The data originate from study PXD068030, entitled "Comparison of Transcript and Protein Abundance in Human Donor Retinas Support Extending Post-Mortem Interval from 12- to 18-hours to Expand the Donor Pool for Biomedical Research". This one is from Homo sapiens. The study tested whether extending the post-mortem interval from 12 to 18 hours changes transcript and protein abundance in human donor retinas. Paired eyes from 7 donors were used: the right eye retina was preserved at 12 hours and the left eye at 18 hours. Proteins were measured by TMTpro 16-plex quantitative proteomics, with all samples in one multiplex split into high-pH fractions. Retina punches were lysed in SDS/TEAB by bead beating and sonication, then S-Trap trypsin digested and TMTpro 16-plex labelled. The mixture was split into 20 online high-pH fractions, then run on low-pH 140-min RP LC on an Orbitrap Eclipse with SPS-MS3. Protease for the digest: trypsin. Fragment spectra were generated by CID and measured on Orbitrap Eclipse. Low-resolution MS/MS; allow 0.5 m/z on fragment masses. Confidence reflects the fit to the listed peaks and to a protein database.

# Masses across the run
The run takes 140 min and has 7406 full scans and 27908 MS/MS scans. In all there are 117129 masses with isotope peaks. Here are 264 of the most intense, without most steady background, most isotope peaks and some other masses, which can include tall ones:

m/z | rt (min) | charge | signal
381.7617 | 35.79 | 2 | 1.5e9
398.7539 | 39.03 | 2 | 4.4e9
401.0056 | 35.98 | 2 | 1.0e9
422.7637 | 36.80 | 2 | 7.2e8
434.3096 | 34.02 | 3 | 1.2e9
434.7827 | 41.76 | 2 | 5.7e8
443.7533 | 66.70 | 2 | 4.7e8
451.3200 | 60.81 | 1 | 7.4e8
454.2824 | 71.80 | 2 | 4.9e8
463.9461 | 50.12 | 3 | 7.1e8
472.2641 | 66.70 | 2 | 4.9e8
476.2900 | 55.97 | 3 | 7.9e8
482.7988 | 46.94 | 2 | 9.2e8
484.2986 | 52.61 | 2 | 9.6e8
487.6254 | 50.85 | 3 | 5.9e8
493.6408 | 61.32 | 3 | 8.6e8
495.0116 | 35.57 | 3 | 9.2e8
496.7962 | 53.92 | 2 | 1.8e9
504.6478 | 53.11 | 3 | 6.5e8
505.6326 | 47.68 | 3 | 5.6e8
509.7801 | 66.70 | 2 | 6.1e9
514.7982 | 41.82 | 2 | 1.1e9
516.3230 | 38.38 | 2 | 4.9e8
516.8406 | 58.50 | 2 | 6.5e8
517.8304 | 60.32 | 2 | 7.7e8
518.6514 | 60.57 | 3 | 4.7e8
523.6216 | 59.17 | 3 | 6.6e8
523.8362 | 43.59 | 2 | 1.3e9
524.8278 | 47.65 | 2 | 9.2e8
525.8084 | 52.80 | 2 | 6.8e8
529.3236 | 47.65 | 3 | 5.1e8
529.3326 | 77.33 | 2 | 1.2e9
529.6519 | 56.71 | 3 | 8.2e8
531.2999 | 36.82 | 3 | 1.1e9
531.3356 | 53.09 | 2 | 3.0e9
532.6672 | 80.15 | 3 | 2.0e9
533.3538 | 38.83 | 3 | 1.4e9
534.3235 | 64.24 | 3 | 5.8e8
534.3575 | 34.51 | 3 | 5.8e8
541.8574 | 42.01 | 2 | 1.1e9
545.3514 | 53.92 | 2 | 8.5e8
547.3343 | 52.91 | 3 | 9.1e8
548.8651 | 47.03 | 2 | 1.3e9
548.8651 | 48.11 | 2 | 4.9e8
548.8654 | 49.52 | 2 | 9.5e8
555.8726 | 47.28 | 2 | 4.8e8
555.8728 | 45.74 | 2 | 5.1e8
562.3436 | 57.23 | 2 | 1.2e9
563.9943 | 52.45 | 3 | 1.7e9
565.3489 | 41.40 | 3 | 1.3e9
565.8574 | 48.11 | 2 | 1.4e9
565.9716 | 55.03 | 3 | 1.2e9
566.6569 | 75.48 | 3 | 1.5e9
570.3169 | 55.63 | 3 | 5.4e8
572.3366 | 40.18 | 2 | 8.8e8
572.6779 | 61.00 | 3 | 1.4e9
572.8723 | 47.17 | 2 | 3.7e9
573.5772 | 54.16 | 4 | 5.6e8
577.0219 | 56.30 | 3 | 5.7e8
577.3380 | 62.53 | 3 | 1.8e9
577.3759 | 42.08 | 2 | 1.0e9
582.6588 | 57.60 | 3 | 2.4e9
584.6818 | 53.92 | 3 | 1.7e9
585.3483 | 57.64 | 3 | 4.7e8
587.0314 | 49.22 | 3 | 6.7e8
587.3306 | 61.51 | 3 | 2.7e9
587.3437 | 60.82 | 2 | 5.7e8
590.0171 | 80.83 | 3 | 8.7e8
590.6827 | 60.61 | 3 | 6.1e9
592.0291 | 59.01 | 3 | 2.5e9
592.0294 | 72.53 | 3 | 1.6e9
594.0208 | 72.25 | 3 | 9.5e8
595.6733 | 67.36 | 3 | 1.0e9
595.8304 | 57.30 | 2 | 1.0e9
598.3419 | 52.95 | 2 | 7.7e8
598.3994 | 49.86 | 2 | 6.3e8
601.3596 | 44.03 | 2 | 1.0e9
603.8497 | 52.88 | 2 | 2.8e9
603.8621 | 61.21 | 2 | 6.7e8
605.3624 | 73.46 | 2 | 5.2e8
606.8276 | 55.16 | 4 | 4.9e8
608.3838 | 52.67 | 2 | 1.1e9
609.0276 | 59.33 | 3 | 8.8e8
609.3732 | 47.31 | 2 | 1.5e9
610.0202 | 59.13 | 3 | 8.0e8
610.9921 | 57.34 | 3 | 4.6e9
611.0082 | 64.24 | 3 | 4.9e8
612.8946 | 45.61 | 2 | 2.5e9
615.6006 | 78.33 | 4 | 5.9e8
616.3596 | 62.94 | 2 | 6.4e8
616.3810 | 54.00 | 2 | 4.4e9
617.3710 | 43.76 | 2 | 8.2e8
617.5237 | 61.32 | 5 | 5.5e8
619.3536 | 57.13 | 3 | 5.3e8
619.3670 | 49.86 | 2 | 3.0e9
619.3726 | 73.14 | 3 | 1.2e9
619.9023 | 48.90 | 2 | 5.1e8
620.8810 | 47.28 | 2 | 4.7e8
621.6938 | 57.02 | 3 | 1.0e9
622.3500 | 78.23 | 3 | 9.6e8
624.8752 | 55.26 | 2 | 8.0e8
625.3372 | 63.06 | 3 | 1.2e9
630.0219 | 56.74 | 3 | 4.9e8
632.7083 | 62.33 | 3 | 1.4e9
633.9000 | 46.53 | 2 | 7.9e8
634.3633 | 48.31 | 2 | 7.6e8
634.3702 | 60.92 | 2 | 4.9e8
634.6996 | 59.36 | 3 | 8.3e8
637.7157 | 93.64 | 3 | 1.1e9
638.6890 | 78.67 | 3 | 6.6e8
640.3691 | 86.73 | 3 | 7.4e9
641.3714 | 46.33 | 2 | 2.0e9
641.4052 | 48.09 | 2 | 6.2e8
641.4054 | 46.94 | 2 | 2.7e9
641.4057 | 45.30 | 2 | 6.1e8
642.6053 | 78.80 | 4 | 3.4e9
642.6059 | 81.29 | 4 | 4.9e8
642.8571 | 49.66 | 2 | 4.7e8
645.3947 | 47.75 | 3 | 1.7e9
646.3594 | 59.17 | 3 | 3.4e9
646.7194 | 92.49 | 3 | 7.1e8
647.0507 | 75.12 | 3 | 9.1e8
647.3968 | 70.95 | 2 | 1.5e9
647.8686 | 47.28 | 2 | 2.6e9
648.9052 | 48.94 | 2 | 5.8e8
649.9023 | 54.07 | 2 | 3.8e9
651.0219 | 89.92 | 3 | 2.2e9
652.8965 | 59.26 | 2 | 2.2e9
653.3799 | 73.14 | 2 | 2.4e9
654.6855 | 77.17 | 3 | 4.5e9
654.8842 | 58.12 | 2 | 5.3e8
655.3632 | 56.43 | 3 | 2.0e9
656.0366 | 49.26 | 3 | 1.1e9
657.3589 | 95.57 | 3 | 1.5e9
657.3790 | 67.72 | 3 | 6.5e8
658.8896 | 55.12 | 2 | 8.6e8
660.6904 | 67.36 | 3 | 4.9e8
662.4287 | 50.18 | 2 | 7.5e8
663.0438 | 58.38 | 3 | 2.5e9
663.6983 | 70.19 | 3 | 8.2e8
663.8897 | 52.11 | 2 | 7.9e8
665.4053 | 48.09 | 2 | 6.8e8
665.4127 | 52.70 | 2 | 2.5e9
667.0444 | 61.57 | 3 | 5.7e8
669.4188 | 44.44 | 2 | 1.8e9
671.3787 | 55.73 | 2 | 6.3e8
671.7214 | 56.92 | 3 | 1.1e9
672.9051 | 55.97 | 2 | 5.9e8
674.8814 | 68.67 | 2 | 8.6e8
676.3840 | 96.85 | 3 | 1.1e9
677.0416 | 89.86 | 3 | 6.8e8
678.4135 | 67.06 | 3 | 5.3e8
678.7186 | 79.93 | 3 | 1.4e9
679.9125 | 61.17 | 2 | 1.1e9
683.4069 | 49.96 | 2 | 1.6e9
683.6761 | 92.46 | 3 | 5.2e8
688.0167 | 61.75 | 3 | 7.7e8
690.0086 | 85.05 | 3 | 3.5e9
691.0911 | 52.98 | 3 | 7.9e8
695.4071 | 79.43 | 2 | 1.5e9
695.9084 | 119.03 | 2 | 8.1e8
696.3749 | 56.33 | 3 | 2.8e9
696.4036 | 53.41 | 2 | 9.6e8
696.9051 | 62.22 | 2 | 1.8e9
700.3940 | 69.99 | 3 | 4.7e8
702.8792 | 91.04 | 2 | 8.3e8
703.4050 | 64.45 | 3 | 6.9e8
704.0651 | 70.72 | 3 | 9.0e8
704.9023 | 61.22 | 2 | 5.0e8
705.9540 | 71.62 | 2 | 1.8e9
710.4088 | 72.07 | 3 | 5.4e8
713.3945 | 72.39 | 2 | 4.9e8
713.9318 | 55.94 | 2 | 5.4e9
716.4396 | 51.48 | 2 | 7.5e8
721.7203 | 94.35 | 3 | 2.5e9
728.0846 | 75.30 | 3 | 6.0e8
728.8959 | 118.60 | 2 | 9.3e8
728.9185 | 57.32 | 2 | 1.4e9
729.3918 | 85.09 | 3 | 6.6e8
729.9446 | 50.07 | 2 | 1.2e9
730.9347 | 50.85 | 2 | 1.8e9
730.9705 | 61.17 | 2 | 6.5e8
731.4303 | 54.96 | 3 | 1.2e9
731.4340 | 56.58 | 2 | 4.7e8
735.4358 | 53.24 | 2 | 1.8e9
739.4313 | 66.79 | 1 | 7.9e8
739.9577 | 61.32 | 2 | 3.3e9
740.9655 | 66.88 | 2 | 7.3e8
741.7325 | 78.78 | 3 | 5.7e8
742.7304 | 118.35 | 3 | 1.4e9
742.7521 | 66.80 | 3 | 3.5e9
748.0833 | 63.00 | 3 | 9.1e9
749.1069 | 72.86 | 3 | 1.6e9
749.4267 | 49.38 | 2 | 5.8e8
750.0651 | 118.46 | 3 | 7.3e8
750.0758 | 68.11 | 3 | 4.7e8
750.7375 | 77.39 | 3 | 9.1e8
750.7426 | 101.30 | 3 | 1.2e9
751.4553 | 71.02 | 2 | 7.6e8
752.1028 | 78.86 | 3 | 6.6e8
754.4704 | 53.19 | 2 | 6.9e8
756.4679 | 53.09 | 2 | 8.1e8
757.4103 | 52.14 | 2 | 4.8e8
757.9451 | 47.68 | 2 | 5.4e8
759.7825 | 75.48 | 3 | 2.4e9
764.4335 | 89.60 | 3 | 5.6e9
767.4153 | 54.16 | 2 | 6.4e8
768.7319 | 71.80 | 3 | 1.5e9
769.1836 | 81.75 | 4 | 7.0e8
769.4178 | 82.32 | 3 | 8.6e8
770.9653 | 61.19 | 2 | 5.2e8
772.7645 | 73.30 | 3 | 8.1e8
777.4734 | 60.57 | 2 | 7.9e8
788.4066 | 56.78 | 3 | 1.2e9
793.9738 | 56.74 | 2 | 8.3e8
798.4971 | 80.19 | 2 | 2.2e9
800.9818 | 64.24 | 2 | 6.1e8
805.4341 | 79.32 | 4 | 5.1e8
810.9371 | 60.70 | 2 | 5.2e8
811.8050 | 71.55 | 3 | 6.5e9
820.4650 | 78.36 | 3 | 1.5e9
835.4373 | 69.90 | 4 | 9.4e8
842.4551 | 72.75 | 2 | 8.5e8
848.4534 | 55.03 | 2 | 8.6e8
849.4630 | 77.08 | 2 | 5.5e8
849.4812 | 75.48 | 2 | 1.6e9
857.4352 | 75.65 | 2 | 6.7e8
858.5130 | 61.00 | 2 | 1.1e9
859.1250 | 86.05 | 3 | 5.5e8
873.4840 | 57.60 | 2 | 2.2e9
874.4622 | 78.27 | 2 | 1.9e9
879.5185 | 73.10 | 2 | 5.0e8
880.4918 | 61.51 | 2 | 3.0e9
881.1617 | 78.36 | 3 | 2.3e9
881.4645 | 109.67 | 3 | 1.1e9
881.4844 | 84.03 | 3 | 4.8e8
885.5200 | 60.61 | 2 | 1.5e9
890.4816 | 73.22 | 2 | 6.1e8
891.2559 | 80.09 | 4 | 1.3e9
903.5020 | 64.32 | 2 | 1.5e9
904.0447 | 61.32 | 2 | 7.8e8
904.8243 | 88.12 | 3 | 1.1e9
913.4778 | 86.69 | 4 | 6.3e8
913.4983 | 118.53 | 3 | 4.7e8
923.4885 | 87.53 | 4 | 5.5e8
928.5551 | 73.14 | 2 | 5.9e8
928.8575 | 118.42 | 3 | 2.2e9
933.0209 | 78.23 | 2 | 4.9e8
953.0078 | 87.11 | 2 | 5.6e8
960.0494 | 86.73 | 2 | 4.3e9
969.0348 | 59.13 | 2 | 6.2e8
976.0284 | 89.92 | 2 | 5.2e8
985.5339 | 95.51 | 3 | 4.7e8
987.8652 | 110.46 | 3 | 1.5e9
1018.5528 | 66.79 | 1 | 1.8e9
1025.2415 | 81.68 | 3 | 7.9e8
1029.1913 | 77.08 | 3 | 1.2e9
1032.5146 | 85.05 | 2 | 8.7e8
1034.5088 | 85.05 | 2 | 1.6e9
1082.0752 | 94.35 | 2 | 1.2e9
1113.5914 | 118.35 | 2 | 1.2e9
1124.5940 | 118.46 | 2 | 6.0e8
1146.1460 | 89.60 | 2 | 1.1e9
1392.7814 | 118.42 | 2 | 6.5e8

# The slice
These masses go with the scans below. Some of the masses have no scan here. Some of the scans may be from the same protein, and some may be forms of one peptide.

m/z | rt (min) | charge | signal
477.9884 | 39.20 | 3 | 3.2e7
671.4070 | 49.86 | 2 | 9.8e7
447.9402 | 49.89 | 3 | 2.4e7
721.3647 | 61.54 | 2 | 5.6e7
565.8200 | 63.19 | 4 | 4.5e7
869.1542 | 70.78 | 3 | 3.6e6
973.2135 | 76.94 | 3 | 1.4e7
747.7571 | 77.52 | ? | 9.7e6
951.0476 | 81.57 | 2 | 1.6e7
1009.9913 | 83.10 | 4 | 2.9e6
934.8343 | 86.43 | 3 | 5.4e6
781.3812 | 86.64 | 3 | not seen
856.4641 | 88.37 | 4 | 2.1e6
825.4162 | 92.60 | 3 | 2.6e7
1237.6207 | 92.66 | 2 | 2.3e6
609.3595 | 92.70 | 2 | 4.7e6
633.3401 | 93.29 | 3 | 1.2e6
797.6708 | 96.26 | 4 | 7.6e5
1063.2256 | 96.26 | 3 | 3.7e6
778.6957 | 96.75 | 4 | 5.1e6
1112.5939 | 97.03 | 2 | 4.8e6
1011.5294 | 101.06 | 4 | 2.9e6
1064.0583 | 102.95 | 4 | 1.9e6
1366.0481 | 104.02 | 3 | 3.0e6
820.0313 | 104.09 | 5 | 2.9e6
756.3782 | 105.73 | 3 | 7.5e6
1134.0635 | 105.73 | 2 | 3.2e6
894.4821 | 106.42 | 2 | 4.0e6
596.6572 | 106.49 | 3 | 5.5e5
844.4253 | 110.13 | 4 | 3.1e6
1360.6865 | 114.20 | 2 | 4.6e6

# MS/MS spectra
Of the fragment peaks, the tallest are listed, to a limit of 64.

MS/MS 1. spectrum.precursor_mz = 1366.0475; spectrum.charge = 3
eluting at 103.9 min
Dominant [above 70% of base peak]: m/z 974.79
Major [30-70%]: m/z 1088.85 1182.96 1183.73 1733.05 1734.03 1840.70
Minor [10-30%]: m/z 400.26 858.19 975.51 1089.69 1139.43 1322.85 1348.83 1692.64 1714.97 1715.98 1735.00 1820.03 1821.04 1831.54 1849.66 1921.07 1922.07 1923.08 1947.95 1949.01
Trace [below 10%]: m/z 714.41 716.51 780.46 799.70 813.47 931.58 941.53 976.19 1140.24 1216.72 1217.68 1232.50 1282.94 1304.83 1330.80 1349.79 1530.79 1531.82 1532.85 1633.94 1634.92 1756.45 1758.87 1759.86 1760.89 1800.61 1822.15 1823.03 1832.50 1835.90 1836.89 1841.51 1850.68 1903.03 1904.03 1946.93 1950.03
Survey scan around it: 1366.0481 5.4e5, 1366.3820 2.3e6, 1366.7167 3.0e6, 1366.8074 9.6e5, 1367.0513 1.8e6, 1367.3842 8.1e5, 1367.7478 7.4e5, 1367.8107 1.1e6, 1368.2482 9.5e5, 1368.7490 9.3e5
Best match: (tmtpro)-EALSIIGDINTTTVSTPMPPPVDDSWLQVQSVPAGR
Estimated confidence: probable
From: Dynamin-1 (DNM1, Q05193)
Annotation: 974.79: y18++; 1182.96: y22++; 1088.85: y20++; 1734.03: b14 M+1; 1733.05: b14; 1922.07: b16 M+1; 1139.43: y21++; 1921.07: b16; 1947.95: y18; 400.26: y4; 1715.98: b14-NH3; 1949.01: y18 M+1; 1821.04: b15 M+1; 1714.97: b14-H2O; 1820.03: b15; 1232.50: y23++; 1216.72: b9; 1903.03: b16-H2O; 941.53: y9; 1633.94: b13; 931.58: b6; 714.41: y7; 1217.68: b9 M+1; 1330.80: b10; 716.51: b11++; 813.47: y8; 1634.92: b13 M+1; 1282.94: y24++

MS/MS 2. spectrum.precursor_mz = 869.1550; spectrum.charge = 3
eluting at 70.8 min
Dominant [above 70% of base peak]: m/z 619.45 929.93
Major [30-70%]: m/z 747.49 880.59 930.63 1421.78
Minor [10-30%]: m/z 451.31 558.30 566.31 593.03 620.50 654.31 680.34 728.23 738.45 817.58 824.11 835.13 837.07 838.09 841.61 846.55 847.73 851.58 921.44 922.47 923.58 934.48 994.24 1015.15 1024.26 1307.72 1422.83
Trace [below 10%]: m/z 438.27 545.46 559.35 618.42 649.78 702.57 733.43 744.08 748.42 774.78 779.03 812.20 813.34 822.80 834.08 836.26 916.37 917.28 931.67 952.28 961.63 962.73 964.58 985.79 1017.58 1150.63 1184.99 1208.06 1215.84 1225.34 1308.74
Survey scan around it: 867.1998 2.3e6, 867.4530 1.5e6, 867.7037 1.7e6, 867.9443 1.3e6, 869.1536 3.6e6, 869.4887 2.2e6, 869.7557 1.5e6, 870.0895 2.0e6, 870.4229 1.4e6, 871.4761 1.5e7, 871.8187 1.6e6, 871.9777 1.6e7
Best match: (tmtpro)-IDAENSPYLNPQLVQPAK(tmtpro)
Estimated confidence: confident
From: Estrogen-related receptor gamma (ESRRG, P62508)
Annotation: 619.45: y3; 929.93: b14++; 747.49: y4; 1421.78: b10; 1307.72: b9; 846.55: y5; 994.24: b15++; 593.03: y8++; 451.31: y1; 620.50: y3 M+1; 824.11: b12++; 1422.83: b10 M+1; 654.31: b9++; 934.48: b6; 748.42: y4 M+1; 733.43: b4; 779.03: y11-H2O++; 649.78: y9++; 702.57: b10-H2O++; 1308.74: b9 M+1

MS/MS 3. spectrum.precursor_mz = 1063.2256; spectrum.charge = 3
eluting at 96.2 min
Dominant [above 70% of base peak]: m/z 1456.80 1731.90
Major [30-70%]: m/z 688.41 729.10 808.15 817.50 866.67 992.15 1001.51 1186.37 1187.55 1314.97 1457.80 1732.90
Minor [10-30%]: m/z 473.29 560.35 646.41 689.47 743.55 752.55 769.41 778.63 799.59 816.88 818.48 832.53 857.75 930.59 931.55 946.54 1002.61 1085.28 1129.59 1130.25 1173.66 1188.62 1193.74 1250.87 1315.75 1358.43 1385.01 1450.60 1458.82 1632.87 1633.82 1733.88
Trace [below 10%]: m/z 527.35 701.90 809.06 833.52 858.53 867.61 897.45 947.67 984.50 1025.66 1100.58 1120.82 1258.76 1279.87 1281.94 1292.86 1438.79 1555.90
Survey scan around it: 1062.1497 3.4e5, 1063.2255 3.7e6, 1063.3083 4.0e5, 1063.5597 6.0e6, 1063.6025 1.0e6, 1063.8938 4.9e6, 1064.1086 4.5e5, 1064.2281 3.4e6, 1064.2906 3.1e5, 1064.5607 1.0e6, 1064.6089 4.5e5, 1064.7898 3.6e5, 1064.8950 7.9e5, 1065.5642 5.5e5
Best match: (tmtpro)-LDLWNLNNDTEVPTASVAIEGASALNR
Estimated confidence: confident
From: Cytoplasmic dynein 1 intermediate chain 1 (DYNC1I1, O14576)
Annotation: 1731.90: b12; 1456.80: y15; 1732.90: b12 M+1; 817.50: y8; 729.10: y15++; 1457.80: y15 M+1; 688.41: y7; 866.67: b12++; 1001.51: y10; 1314.97: b22++; 1186.37: b19++; 992.15: b15-H2O++; 560.35: y5; 946.54: b5; 930.59: y9; 832.53: b4; 1632.87: b11; 752.55: b10++; 1358.43: b23++; 1450.60: b25++; 778.63: y16++; 473.29: y4; 1085.28: b17-H2O++; 1002.61: y10 M+1; 646.41: b3; 1250.87: b20++; 818.48: y8 M+1; 769.41: y16-H2O++; 1129.59: b18++; 1173.66: b7; 689.47: y7 M+1; 1633.82: b11 M+1; 931.55: y9 M+1; 984.50: y10-NH3; 701.90: b9++; 1438.79: y15-H2O; 1120.82: b18-H2O++; 1100.58: y11; 947.67: b5 M+1; 1555.90: y16; 833.52: b4 M+1; 1258.76: y13

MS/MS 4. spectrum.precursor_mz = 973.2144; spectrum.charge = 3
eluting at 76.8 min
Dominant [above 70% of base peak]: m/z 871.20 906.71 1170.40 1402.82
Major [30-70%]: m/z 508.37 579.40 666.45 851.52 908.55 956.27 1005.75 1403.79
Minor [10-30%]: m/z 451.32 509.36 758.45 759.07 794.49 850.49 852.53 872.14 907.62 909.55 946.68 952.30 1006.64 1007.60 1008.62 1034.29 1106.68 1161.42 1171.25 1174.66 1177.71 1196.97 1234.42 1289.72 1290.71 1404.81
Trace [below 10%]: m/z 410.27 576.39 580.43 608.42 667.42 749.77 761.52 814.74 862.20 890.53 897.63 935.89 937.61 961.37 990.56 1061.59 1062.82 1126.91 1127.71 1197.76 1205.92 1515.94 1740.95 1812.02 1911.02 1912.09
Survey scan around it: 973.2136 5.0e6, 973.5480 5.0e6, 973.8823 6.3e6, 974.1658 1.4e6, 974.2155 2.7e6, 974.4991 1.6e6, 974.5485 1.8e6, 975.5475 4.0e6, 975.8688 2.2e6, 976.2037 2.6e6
Best match: (tmtpro)-SAIGQNADLDLPQIAVVGGQSAGK(tmtpro)
Estimated confidence: confident
From: Dynamin-1 (DNM1, Q05193)
Annotation: 1402.82: b11; 871.20: b14++; 906.71: b15++; 1170.40: b21++; 908.55: y7; 1005.75: b17++; 1403.79: b11 M+1; 508.37: y2; 666.45: y4; 851.52: y6; 579.40: y3; 956.27: b16++; 1007.60: y8; 1196.97: b22-H2O++; 909.55: y7 M+1; 509.36: y2 M+1; 1034.29: b18++; 1289.72: b10; 758.45: y13++; 1234.42: b23++; 1161.42: b21-H2O++; 451.32: y1; 1177.71: y10; 1008.62: y8 M+1; 852.53: y6 M+1; 794.49: y5; 1174.66: b9; 946.68: b7; 1106.68: y9; 1126.91: b20++; 1062.82: b19++; 814.74: b13++; 1740.95: b14; 667.42: y4 M+1; 576.39: b3; 580.43: y3 M+1; 990.56: y8-NH3; 897.63: b15-H2O++; 862.20: b14-H2O++; 1515.94: y13; 1205.92: b22++; 1061.59: b8; 1911.02: b16; 1912.09: b16 M+1; 890.53: y7-H2O; 1812.02: b15; 761.52: b5

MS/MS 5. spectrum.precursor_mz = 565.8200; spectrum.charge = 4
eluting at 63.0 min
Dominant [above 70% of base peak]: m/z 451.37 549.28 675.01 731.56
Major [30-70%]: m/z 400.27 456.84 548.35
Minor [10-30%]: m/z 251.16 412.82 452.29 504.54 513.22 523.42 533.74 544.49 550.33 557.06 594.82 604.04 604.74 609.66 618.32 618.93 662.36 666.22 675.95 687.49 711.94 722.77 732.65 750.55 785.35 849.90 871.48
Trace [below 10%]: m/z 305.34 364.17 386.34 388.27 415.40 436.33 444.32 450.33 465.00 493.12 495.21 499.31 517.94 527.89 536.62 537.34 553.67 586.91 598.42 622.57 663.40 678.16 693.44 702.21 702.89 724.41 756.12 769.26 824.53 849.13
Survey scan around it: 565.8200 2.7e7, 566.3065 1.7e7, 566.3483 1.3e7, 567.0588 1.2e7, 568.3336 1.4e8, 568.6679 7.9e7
Best match: (tmtpro)-EDLHILFSNHGEIK(tmtpro)
Estimated confidence: confident
From: Lupus La protein (SSB, P05455)
Annotation: 675.01: y9++; 731.56: y10++; 549.28: b2; 451.37: y1; 400.27: b4++; 456.84: b5++; 618.32: y8++; 750.55: y4; 662.36: b3; 550.33: b2 M+1; 452.29: y1 M+1; 687.49: b9++; 849.13: b12++; 693.44: y3; 756.12: b10++; 586.91: b7++; 663.40: b3 M+1

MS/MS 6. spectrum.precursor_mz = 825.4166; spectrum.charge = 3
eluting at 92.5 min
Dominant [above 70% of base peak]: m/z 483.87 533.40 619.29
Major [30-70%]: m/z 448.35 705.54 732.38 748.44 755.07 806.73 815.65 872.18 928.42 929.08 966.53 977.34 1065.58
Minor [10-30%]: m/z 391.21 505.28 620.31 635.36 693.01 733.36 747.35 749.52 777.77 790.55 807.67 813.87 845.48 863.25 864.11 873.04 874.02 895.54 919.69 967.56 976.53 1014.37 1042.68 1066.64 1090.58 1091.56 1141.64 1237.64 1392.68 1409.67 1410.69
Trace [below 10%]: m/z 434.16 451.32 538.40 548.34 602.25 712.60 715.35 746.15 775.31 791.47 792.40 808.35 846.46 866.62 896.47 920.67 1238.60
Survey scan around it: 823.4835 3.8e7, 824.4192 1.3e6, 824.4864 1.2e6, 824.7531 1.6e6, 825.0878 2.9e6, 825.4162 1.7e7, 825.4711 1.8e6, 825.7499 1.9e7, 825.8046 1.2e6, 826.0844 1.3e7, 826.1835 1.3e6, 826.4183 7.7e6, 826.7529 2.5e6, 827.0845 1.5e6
Best match: (tmtpro)-GDSALFAVNGFNMLINGGSER as its M+1 isotope
Estimated confidence: probable
From: Microtubule-associated protein 1B (MAP1B, P46821)
Annotation: 619.29: y6; 483.87: b7++; 533.40: b8++; 1065.58: b8; 748.44: b5; 928.42: b15++; 966.53: b7; 448.35: y4; 732.38: y7; 895.54: b6; 1066.64: b8 M+1; 620.31: y6 M+1; 505.28: y5; 1090.58: y10; 845.48: y8; 967.56: b7 M+1; 1237.64: y11; 976.53: y9; 1091.56: y10 M+1; 733.36: y7 M+1; 635.36: b4; 391.21: y3; 846.46: y8 M+1; 1238.60: y11 M+1; 715.35: y7-NH3; 896.47: b6 M+1; 602.25: y6-NH3

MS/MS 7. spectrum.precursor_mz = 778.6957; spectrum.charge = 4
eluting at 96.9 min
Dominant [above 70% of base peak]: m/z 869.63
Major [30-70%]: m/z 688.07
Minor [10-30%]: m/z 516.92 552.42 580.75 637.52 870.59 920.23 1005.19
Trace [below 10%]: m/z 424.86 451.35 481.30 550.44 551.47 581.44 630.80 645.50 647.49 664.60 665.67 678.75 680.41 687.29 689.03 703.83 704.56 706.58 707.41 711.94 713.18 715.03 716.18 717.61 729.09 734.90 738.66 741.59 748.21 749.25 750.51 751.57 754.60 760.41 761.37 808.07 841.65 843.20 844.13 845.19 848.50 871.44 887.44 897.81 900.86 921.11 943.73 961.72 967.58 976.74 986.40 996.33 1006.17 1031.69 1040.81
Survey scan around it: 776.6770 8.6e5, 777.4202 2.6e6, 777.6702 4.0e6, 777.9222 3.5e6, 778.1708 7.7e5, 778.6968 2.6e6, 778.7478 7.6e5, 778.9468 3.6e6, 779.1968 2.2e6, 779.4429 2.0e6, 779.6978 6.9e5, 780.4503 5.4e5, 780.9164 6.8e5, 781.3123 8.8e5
Best match: (tmtpro)-FPEAVLAAGLTPETPAEIVALEHK(tmtpro)
Estimated confidence: confident
From: Threonine synthase-like 2 (THNSL2, Q86YJ6)
Annotation: 869.63: y13++; 688.07: b11++ or y17-H2O+++; 920.23: y14++; 637.52: b10++; 1005.19: y16++; 516.92: b7++; 552.42: b8++; 481.30: b6++; 976.74: y15++; 848.50: b5; 961.72: b6

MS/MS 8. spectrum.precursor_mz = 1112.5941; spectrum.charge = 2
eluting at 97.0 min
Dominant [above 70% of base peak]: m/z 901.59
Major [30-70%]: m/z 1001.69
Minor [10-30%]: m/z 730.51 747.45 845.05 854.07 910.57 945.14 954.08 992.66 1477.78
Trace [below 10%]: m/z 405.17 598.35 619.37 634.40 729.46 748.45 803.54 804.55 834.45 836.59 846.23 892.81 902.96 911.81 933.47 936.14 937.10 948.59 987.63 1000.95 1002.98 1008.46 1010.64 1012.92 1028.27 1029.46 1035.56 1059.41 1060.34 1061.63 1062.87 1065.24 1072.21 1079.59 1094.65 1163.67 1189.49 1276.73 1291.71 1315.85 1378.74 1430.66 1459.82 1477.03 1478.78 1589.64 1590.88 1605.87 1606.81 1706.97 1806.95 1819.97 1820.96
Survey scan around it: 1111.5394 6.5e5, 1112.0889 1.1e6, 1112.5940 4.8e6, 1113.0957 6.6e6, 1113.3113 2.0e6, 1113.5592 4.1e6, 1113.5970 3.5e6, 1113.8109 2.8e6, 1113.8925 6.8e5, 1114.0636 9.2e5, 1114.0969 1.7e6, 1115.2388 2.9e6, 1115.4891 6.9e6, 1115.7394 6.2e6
Best match: (tmtpro)-LSELSNSQQSVQTLSLW
Estimated confidence: confident
From: Regulation of nuclear pre-mRNA domain-containing protein 1B (RPRD1B, Q9NQG5) (or a close relative)
Annotation: 1477.78: y13 or b11; 747.45: y6 or b4; 730.51: y6-NH3 or b4-NH3; 1819.97: b14; 1291.71: b9; 1605.87: b12; 1163.67: b8; 948.59: b6; 1276.73: y11; 834.45: b5; 619.37: y5; 1061.63: y9; 1706.97: b13; 1378.74: b10; 1820.96: b14 M+1; 1035.56: b7; 1606.81: b12 M+1; 933.47: y8; 1590.88: y14; 1806.95: y16; 634.40: b3; 405.17: y3

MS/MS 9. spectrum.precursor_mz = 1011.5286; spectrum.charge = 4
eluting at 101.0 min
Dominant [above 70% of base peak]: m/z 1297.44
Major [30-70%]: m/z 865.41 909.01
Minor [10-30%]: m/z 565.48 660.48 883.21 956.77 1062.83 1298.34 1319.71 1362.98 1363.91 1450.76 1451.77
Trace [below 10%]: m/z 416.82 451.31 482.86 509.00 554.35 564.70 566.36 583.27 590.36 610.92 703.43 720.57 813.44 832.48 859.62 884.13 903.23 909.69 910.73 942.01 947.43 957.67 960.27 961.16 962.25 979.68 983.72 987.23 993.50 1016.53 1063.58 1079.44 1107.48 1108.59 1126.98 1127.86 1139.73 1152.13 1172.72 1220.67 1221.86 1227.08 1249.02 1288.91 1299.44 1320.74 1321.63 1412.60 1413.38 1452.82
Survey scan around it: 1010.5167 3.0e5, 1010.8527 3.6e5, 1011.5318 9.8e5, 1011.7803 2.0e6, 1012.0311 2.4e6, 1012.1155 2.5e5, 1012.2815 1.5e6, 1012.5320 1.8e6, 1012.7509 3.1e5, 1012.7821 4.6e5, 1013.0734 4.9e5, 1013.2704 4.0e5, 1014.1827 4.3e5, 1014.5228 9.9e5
Best match: (tmtpro)-DAVLEDC(cam)LVMPDQEIVFPLDMGIVGHVAHSK(tmtpro)
Estimated confidence: confident
From: Rod cGMP-specific 3',5'-cyclic phosphodiesterase subunit alpha (PDE6A, P16499)
Annotation: 1297.44: y21++; 865.41: y21+++; 909.01: y22+++; 883.21: y14++; 1362.98: y22++; 956.77: y15++; 1450.76: b10; 660.48: b9++; 1319.71: b9; 1062.83: y17++; 1451.77: b10 M+1; 610.92: b8++; 1320.74: b9 M+1; 703.43: b4; 590.36: b3; 1220.67: b8; 1107.48: b7; 451.31: y1; 947.43: b6; 720.57: y11++; 832.48: b5; 1221.86: b8 M+1; 1108.59: b7 M+1

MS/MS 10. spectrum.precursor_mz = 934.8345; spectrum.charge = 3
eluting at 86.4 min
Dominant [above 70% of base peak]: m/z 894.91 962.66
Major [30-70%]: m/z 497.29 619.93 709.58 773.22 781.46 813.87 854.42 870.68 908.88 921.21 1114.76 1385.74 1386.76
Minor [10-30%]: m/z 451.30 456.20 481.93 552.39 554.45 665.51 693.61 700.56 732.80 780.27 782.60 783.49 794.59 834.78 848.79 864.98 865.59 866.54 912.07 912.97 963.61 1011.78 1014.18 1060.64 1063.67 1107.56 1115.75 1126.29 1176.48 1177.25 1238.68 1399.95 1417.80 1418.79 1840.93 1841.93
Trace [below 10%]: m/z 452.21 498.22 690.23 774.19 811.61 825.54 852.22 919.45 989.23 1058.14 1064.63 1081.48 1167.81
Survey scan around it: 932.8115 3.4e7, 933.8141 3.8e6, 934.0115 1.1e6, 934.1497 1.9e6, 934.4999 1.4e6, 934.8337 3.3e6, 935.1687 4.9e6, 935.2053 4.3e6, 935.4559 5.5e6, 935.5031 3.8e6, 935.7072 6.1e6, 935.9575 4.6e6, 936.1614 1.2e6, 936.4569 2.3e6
Best match: (tmtpro)-FSELPTQMFPEGATPAEITK(tmtpro)
Estimated confidence: confident
From: Protein AAR2 homolog (AAR2, Q9Y312)
Annotation: 962.66: y6; 1385.74: b9; 709.58: y11++; 1386.76: b9 M+1; 619.93: b8++; 870.68: b13++; 921.21: b14++; 781.46: b4; 552.39: y2; 963.61: y6 M+1; 1417.80: y11; 1063.67: y7; 700.56: y11-H2O++; 1126.29: b18++; 451.30: y1; 1011.78: y16++; 665.51: y3; 554.45: b7++; 1238.68: b8; 1418.79: y11 M+1; 1107.56: b7; 782.60: b4 M+1; 912.07: b14-H2O++; 481.93: y6++; 865.59: y5; 848.79: y13++; 1840.93: b14; 1060.64: b17-H2O++; 1841.93: b14 M+1; 1176.48: y19++ or b19++; 794.59: y4; 1167.81: b19-H2O++ or y19-NH3++; 1064.63: y7 M+1

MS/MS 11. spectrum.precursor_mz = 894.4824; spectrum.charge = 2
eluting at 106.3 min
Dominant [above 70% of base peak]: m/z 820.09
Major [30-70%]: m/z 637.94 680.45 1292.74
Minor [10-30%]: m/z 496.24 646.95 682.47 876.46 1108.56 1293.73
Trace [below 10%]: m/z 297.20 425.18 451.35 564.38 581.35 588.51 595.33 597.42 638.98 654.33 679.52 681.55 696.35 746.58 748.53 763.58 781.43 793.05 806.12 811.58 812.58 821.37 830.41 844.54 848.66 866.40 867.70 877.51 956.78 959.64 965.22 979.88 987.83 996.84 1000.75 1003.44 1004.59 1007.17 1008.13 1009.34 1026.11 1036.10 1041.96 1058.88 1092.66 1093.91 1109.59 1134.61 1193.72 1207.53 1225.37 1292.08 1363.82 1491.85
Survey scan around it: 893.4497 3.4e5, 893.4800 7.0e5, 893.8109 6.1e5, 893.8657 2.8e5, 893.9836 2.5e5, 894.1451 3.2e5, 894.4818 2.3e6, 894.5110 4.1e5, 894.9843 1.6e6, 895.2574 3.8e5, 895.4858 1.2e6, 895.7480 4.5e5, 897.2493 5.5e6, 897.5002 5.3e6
Best match: (tmtpro)-YLVPSDITVAQFM
Estimated confidence: confident
From: Gamma-aminobutyric acid receptor-associated protein-like 2 (GABARAPL2, P60520)
Annotation: 680.45: b3; 1292.74: b9; 1108.56: y10; 496.24: y4; 1293.73: b9 M+1; 1363.82: b10; 1092.66: b7; 1109.59: y10 M+1; 1193.72: b8; 681.55: b3 M+1; 696.35: y6; 581.35: b2; 425.18: y3; 1491.85: b11; 297.20: y2; 595.33: y5

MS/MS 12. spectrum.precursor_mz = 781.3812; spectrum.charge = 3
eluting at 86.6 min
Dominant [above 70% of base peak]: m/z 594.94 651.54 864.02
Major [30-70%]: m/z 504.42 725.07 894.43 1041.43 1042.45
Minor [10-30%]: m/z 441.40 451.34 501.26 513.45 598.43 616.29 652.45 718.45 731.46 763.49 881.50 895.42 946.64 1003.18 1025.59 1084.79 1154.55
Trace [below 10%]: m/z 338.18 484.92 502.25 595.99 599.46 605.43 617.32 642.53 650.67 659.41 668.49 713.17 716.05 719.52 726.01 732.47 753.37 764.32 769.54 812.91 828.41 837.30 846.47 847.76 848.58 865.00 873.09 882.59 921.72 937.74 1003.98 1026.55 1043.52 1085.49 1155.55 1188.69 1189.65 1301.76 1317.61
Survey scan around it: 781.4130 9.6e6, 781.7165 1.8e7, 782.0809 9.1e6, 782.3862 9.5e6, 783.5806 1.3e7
Best match: (tmtpro)-AASAIYSGYIFDYDYYR
Estimated confidence: confident
From: RNA-binding protein Raly (RALY, Q9UKM9)
Annotation: 651.54: b10++; 594.94: b9++; 864.02: b13++; 1041.43: y7; 725.07: b11++; 504.42: b8-H2O++; 1042.45: y7 M+1; 894.43: y6; 718.45: b5; 501.26: y3; 513.45: b8++; 1003.18: b15++; 616.29: y4; 1154.55: y8; 1084.79: b16++; 895.42: y6 M+1; 881.50: b6; 731.46: y11++; 441.40: b6++; 1025.59: b8; 1188.69: b9; 1155.55: y8 M+1; 719.52: b5 M+1; 605.43: b4; 338.18: y2; 617.32: y4 M+1; 502.25: y3 M+1; 812.91: y12++; 1026.55: b8 M+1; 1189.65: b9 M+1; 882.59: b6 M+1; 659.41: y9++; 1317.61: y9; 716.05: b11-H2O++; 642.53: b10-H2O++; 1301.76: b10

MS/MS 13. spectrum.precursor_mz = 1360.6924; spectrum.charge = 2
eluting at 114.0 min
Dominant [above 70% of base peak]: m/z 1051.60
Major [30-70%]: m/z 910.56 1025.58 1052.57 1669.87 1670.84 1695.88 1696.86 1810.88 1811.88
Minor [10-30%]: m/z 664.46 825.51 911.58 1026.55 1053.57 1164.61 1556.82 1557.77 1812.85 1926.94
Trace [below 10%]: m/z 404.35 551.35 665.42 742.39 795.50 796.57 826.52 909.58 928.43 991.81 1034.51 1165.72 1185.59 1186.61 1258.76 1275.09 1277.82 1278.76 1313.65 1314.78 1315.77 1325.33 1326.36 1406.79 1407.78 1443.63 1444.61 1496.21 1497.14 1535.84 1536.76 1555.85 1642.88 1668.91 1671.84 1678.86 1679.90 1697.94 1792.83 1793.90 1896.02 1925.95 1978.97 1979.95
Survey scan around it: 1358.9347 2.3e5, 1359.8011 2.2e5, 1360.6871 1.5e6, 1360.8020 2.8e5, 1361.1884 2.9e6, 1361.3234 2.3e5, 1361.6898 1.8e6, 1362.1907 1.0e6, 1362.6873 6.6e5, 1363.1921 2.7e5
Best match: none found

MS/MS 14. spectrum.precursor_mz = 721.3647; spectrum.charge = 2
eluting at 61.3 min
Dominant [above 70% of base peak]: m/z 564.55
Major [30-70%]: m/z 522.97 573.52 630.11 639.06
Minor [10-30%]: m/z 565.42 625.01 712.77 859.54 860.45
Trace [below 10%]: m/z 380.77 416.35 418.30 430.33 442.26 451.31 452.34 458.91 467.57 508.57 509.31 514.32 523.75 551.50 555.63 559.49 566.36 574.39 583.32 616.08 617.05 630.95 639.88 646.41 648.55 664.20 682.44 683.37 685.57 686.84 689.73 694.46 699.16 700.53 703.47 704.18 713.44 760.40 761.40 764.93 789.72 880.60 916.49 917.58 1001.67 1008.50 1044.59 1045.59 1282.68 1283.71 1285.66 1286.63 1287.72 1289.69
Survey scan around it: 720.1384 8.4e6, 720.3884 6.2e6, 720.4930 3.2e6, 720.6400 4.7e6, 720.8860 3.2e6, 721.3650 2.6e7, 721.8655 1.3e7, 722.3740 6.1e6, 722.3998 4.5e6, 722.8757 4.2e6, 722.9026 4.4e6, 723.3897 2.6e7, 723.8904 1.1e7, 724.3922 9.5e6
Best match: (tmtpro)-HGFNVGQTMF
Estimated confidence: confident
From: Rod cGMP-specific 3',5'-cyclic phosphodiesterase subunit alpha (PDE6A, P16499) (or a close relative)
Annotation: 564.55: b8-H2O++; 573.52: b8++; 639.06: b9++; 522.97: b7++; 859.54: b5; 1044.59: b7; 760.40: b4; 1045.59: b7 M+1; 646.41: b3; 442.26: b1; 916.49: b6; 761.40: b4 M+1; 682.44: y6; 509.31: y4-NH3; 583.32: y5

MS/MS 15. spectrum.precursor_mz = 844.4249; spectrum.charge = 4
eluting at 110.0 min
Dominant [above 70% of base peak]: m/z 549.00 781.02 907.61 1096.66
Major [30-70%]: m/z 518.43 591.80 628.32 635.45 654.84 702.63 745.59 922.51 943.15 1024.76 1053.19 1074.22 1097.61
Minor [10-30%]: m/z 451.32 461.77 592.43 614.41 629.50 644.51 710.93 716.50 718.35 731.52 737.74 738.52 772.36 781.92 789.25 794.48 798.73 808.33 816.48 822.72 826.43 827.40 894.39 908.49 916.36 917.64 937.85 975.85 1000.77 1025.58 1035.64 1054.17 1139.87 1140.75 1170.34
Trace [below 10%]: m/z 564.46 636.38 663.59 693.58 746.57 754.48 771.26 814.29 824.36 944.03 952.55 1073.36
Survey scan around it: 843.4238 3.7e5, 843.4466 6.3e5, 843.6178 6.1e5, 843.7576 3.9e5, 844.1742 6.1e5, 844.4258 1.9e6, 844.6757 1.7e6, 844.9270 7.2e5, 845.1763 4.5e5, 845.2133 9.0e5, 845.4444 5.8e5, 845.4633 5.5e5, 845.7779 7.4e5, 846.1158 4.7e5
Best match: (tmtpro)-VNFEGALFSGYAPDGGLFMPEELPQLDR as its M+1 isotope
Estimated confidence: probable
From: Threonine synthase-like 2 (THNSL2, Q86YJ6)
Annotation: 1096.66: y9 or y20++; 907.61: y16++; 549.00: y9++; 1053.19: y19++; 518.43: b2; 1024.76: y18++; 943.15: y17++; 628.32: y5; 1074.22: b18++; 922.51: b6; 1139.87: b19++; 1170.34: y21++; 1000.77: b17++; 1035.64: b7; 794.48: b4; 629.50: y5 M+1

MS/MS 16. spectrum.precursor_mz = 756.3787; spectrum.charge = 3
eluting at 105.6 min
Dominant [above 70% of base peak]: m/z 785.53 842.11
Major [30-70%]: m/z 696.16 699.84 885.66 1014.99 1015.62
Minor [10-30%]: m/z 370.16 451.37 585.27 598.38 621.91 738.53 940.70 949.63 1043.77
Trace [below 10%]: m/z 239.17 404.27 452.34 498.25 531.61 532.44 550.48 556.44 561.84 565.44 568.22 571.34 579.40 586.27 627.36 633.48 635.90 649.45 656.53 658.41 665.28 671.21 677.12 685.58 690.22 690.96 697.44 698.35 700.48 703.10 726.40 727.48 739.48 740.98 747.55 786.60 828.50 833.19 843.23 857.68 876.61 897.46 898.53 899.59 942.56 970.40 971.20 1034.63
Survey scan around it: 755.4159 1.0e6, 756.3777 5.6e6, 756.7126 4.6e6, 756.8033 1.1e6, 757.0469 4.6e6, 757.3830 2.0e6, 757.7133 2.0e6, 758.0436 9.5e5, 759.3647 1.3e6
Best match: (tmtpro)-SGSISYTELQQALSQMGY
Estimated confidence: probable
From: Peflin (PEF1, Q9UBV8)
Annotation: 842.11: b13++; 785.53: b12++; 1014.99: b16++; 885.66: b14++; 585.27: y5; 1043.77: b17++; 949.63: b15++; 621.91: b9++; 940.70: b15-H2O++; 370.16: y3; 876.61: b14-H2O++; 677.12: b10-H2O++; 649.45: b4; 899.59: b6; 498.25: y4; 897.46: y8; 239.17: y2; 586.27: y5 M+1; 898.53: y8 M+1

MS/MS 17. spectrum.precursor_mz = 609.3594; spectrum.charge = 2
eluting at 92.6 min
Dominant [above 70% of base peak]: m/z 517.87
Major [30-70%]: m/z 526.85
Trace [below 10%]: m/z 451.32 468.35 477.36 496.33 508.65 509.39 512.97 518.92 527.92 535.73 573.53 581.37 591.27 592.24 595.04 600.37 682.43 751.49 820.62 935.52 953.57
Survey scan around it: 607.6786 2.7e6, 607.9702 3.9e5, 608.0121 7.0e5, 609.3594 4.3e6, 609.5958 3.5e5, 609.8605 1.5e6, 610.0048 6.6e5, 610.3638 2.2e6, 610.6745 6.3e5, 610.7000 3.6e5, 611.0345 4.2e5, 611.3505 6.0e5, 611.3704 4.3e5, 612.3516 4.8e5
Best match: (tmtpro)-YLTVATVF
Estimated confidence: confident
From: Tubulin beta-3 chain (TUBB3, Q13509) (or a close relative)
Annotation: 468.35: b1; 600.37: precursor-H2O++; 953.57: b6

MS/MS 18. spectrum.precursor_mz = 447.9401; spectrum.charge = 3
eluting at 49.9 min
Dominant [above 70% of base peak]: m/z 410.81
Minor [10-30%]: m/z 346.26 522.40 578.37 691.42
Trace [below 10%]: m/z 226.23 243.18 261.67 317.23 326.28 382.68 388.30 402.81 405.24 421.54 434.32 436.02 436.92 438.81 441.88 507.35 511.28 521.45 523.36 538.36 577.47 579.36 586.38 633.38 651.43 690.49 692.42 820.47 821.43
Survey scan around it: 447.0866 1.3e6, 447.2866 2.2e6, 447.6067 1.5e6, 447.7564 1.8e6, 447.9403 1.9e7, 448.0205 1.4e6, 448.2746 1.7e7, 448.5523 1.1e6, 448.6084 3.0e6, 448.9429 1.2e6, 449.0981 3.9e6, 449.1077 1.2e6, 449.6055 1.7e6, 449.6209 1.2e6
Best match: (tmtpro)-MAALEAK(tmtpro)
Estimated confidence: confident
From: Lupus La protein (SSB, P05455)
Annotation: 410.81: b5++; 522.40: y2; 346.26: b4++; 691.42: b4; 578.37: b3; 317.23: y3-H2O++; 326.28: y3++; 820.47: b5; 651.43: y3; 523.36: y2 M+1; 261.67: y2++; 692.42: b4 M+1; 579.36: b3 M+1; 382.68: y4++; 821.43: b5 M+1; 507.35: b2

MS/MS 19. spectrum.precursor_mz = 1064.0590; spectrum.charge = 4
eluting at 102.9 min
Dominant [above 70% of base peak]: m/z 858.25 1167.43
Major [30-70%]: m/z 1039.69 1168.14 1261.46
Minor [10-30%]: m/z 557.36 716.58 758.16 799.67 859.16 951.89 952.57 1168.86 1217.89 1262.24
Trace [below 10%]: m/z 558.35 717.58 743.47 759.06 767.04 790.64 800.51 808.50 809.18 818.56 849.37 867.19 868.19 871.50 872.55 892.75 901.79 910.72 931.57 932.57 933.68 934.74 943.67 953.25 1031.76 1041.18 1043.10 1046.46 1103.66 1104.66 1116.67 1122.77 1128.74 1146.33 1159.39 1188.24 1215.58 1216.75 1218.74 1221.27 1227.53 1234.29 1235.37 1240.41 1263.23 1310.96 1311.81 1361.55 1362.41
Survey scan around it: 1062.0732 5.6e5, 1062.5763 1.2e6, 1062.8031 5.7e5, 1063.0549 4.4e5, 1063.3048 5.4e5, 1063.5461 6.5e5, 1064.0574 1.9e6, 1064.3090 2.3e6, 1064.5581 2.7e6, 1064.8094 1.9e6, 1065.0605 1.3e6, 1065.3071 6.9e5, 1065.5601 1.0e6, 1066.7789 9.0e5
Best match: (tmtpro)-EALSIIGDINTTTVSTPMPPPVDDSWLQVQSVPAGR(cit)R
Estimated confidence: unlikely
From: Dynamin-1 (DNM1, Q05193), if the peptide is right
Annotation: 858.25: y15++; 1167.43: y21++; 1261.46: y23++; 1217.89: y22++; 557.36: y5; 716.58: b11++; 952.57: y9-H2O; 867.19: b14++; 931.57: b6; 558.35: y5 M+1; 818.56: b5; 871.50: y8; 743.47: y7; 932.57: b6 M+1; 1103.66: b8

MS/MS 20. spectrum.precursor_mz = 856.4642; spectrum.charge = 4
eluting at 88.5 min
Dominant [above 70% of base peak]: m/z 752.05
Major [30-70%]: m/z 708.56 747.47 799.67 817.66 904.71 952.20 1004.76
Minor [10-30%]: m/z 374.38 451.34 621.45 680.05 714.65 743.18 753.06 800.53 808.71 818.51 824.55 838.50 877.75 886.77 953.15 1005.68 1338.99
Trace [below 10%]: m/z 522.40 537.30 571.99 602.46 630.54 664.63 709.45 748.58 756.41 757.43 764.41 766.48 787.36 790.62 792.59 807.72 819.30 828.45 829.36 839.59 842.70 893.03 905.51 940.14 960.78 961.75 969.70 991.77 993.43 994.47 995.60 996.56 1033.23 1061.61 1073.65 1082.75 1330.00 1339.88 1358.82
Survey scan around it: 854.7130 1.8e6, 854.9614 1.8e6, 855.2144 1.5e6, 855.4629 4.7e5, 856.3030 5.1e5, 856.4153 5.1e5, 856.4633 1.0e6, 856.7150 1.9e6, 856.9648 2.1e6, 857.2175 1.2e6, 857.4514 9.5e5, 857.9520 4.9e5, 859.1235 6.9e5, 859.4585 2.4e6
Best match: (tmtpro)-LSAQGQAISVVGSLSSMSPLEEEAPQAK(tmtpro)
Estimated confidence: probable
From: Symplekin (SYMPK, Q92797)
Annotation: 752.05: y11++ or b13++; 799.67: b14-H2O++; 708.56: y10++ or b12++; 952.20: b17-H2O++ or y15-H2O++; 904.71: y14++; 1004.76: y16++ or b18++; 817.66: y12++; 747.47: y4; 680.05: b11++; 374.38: y4++; 1338.99: b24++; 808.71: b14++; 886.77: b16-H2O++; 451.34: y1; 1073.65: b8; 748.58: y4 M+1; 522.40: y2; 1033.23: y17++; 1358.82: b11; 1082.75: y18++

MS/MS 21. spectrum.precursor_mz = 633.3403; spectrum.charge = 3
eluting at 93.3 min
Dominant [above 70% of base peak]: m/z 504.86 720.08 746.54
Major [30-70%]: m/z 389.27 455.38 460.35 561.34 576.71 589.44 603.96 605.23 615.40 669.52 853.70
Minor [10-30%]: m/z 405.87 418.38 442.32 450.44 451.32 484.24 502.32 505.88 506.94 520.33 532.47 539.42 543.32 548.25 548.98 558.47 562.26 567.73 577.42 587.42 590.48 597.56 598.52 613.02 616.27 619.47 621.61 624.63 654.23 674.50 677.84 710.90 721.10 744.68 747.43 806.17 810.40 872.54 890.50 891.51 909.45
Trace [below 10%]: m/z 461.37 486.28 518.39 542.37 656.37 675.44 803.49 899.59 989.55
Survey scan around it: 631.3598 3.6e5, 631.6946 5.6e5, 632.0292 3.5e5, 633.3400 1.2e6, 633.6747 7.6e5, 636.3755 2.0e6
Best match: (tmtpro)-C(cam)VDMVVSELTATIR
Estimated confidence: probable
From: a variant or close relative of Dynamin-1 (DNM1, Q05193)
Annotation: 720.08: b10++; 746.54: b11-H2O++; 669.52: b9++; 603.96: b8-H2O++; 460.35: y4; 561.34: y5; 853.70: b13-H2O++; 389.27: y3; 806.17: b12++; 548.25: b7++; 890.50: y8; 674.50: y6; 613.02: b8++; 909.45: b5; 562.26: y5 M+1; 891.51: y8 M+1; 810.40: b4; 442.32: y4-H2O; 461.37: y4 M+1; 675.44: y6 M+1; 803.49: y7; 989.55: y9

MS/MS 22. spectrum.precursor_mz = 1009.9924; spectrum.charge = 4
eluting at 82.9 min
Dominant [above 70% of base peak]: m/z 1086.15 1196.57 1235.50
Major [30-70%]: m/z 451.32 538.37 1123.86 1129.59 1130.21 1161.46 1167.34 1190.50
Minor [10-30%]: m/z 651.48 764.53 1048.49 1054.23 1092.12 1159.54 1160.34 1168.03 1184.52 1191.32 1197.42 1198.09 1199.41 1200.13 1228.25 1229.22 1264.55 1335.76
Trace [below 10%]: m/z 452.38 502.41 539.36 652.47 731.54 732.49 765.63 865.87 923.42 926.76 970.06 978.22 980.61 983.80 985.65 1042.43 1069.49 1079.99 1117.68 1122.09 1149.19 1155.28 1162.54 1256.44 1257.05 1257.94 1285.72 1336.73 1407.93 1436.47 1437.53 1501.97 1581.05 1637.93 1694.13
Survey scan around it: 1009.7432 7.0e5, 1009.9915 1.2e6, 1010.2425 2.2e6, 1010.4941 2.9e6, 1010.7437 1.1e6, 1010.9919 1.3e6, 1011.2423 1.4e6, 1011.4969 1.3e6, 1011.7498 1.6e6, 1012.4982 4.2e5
Best match: (tmtpro)-EC(cam)EN(deam)C(cam)DC(cam)LQGFQLTHSLGGGTGSGMGTLLISK(tmtpro)
Estimated confidence: possible
Other contenders: (tmtpro)-EC(cam)ENC(cam)DC(cam)LQ(deam)GFQLTHSLGGGTGSGMGTLLISK(tmtpro), unlikely; (tmtpro)-EC(cam)ENC(cam)DC(cam)LQGFQ(deam)LTHSLGGGTGSGMGTLLISK(tmtpro), unlikely
From: Tubulin beta-3 chain (TUBB3, Q13509), if the peptide is right
Annotation for the first candidate: 1190.50: b17-H2O++; 538.37: y2; 451.32: y1; 651.48: y3; 1199.41: b17++; 764.53: y4; 1335.76: b21++; 1228.25: b18++; 1160.34: y21++; 1501.97: b25++; 1407.93: b23++; 539.36: y2 M+1; 452.38: y1 M+1; 652.47: y3 M+1; 765.63: y4 M+1; 1436.47: b24++

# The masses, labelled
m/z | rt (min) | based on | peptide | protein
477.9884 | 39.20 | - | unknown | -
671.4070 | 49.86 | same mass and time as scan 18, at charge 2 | (tmtpro)-MAALEAK(tmtpro) | SSB
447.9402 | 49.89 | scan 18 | (tmtpro)-MAALEAK(tmtpro) | SSB
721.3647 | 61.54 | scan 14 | (tmtpro)-HGFNVGQTMF | PDE6A (or a close relative)
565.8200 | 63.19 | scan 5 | (tmtpro)-EDLHILFSNHGEIK(tmtpro) | SSB
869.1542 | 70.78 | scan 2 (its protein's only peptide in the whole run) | (tmtpro)-IDAENSPYLNPQLVQPAK(tmtpro) | ESRRG (rests on one peptide)
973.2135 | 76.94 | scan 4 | (tmtpro)-SAIGQNADLDLPQIAVVGGQSAGK(tmtpro) | DNM1
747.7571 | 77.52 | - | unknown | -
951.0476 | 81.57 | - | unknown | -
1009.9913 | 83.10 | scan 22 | (tmtpro)-EC(cam)EN(deam)C(cam)DC(cam)LQGFQLTHSLGGGTGSGMGTLLISK(tmtpro) (only a guess) | TUBB3, if the peptide is right
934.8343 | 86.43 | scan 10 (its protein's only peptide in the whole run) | (tmtpro)-FSELPTQMFPEGATPAEITK(tmtpro) | AAR2 (rests on one peptide)
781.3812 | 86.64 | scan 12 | (tmtpro)-AASAIYSGYIFDYDYYR | RALY
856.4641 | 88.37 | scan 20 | (tmtpro)-LSAQGQAISVVGSLSSMSPLEEEAPQAK(tmtpro) | SYMPK
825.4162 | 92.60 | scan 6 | (tmtpro)-GDSALFAVNGFNMLINGGSER as its M+1 isotope | MAP1B
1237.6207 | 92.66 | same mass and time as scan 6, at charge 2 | (tmtpro)-GDSALFAVNGFNMLINGGSER as its M+1 isotope | MAP1B
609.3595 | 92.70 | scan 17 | (tmtpro)-YLTVATVF | TUBB3 (or a close relative)
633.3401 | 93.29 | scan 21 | (tmtpro)-C(cam)VDMVVSELTATIR | a variant or close relative of DNM1
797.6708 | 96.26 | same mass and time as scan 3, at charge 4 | (tmtpro)-LDLWNLNNDTEVPTASVAIEGASALNR | DYNC1I1
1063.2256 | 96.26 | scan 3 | (tmtpro)-LDLWNLNNDTEVPTASVAIEGASALNR | DYNC1I1
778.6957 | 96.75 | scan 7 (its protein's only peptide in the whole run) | (tmtpro)-FPEAVLAAGLTPETPAEIVALEHK(tmtpro) | THNSL2 (rests on one peptide)
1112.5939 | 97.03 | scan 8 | (tmtpro)-LSELSNSQQSVQTLSLW | RPRD1B (or a close relative)
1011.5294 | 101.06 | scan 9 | (tmtpro)-DAVLEDC(cam)LVMPDQEIVFPLDMGIVGHVAHSK(tmtpro) | PDE6A
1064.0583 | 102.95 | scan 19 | (tmtpro)-EALSIIGDINTTTVSTPMPPPVDDSWLQVQSVPAGR(cit)R (only a guess) | DNM1, if the peptide is right
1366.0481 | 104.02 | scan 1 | (tmtpro)-EALSIIGDINTTTVSTPMPPPVDDSWLQVQSVPAGR | DNM1
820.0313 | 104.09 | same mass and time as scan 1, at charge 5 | (tmtpro)-EALSIIGDINTTTVSTPMPPPVDDSWLQVQSVPAGR | DNM1
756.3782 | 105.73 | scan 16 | (tmtpro)-SGSISYTELQQALSQMGY | PEF1
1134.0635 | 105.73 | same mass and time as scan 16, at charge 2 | (tmtpro)-SGSISYTELQQALSQMGY | PEF1
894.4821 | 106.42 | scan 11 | (tmtpro)-YLVPSDITVAQFM | GABARAPL2
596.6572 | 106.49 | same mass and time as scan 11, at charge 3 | (tmtpro)-YLVPSDITVAQFM | GABARAPL2
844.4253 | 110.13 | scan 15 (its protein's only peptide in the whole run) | (tmtpro)-VNFEGALFSGYAPDGGLFMPEELPQLDR as its M+1 isotope | THNSL2 (rests on one peptide)
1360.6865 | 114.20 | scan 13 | unknown | -

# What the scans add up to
- Scans 1, 4 and 21: 3 peptides of Dynamin-1 (DNM1, Q05193) or of its close relatives. Scan 19 may belong here too.
- Scans 5 and 18: 2 peptides of Lupus La protein (SSB, P05455). These scans cover residues 10-16 and 247-260 of its 408 residues.
- Scans 7 and 15: 2 peptides of Threonine synthase-like 2 (THNSL2, Q86YJ6). These scans cover residues 13-40 and 424-447 of its 484 residues.
- Scans 9 and 14: 2 peptides of Rod cGMP-specific 3',5'-cyclic phosphodiesterase subunit alpha (PDE6A, P16499). These scans cover residues 118-148 and 563-572 of its 860 residues. 1 of the peptides could also come from a close relative.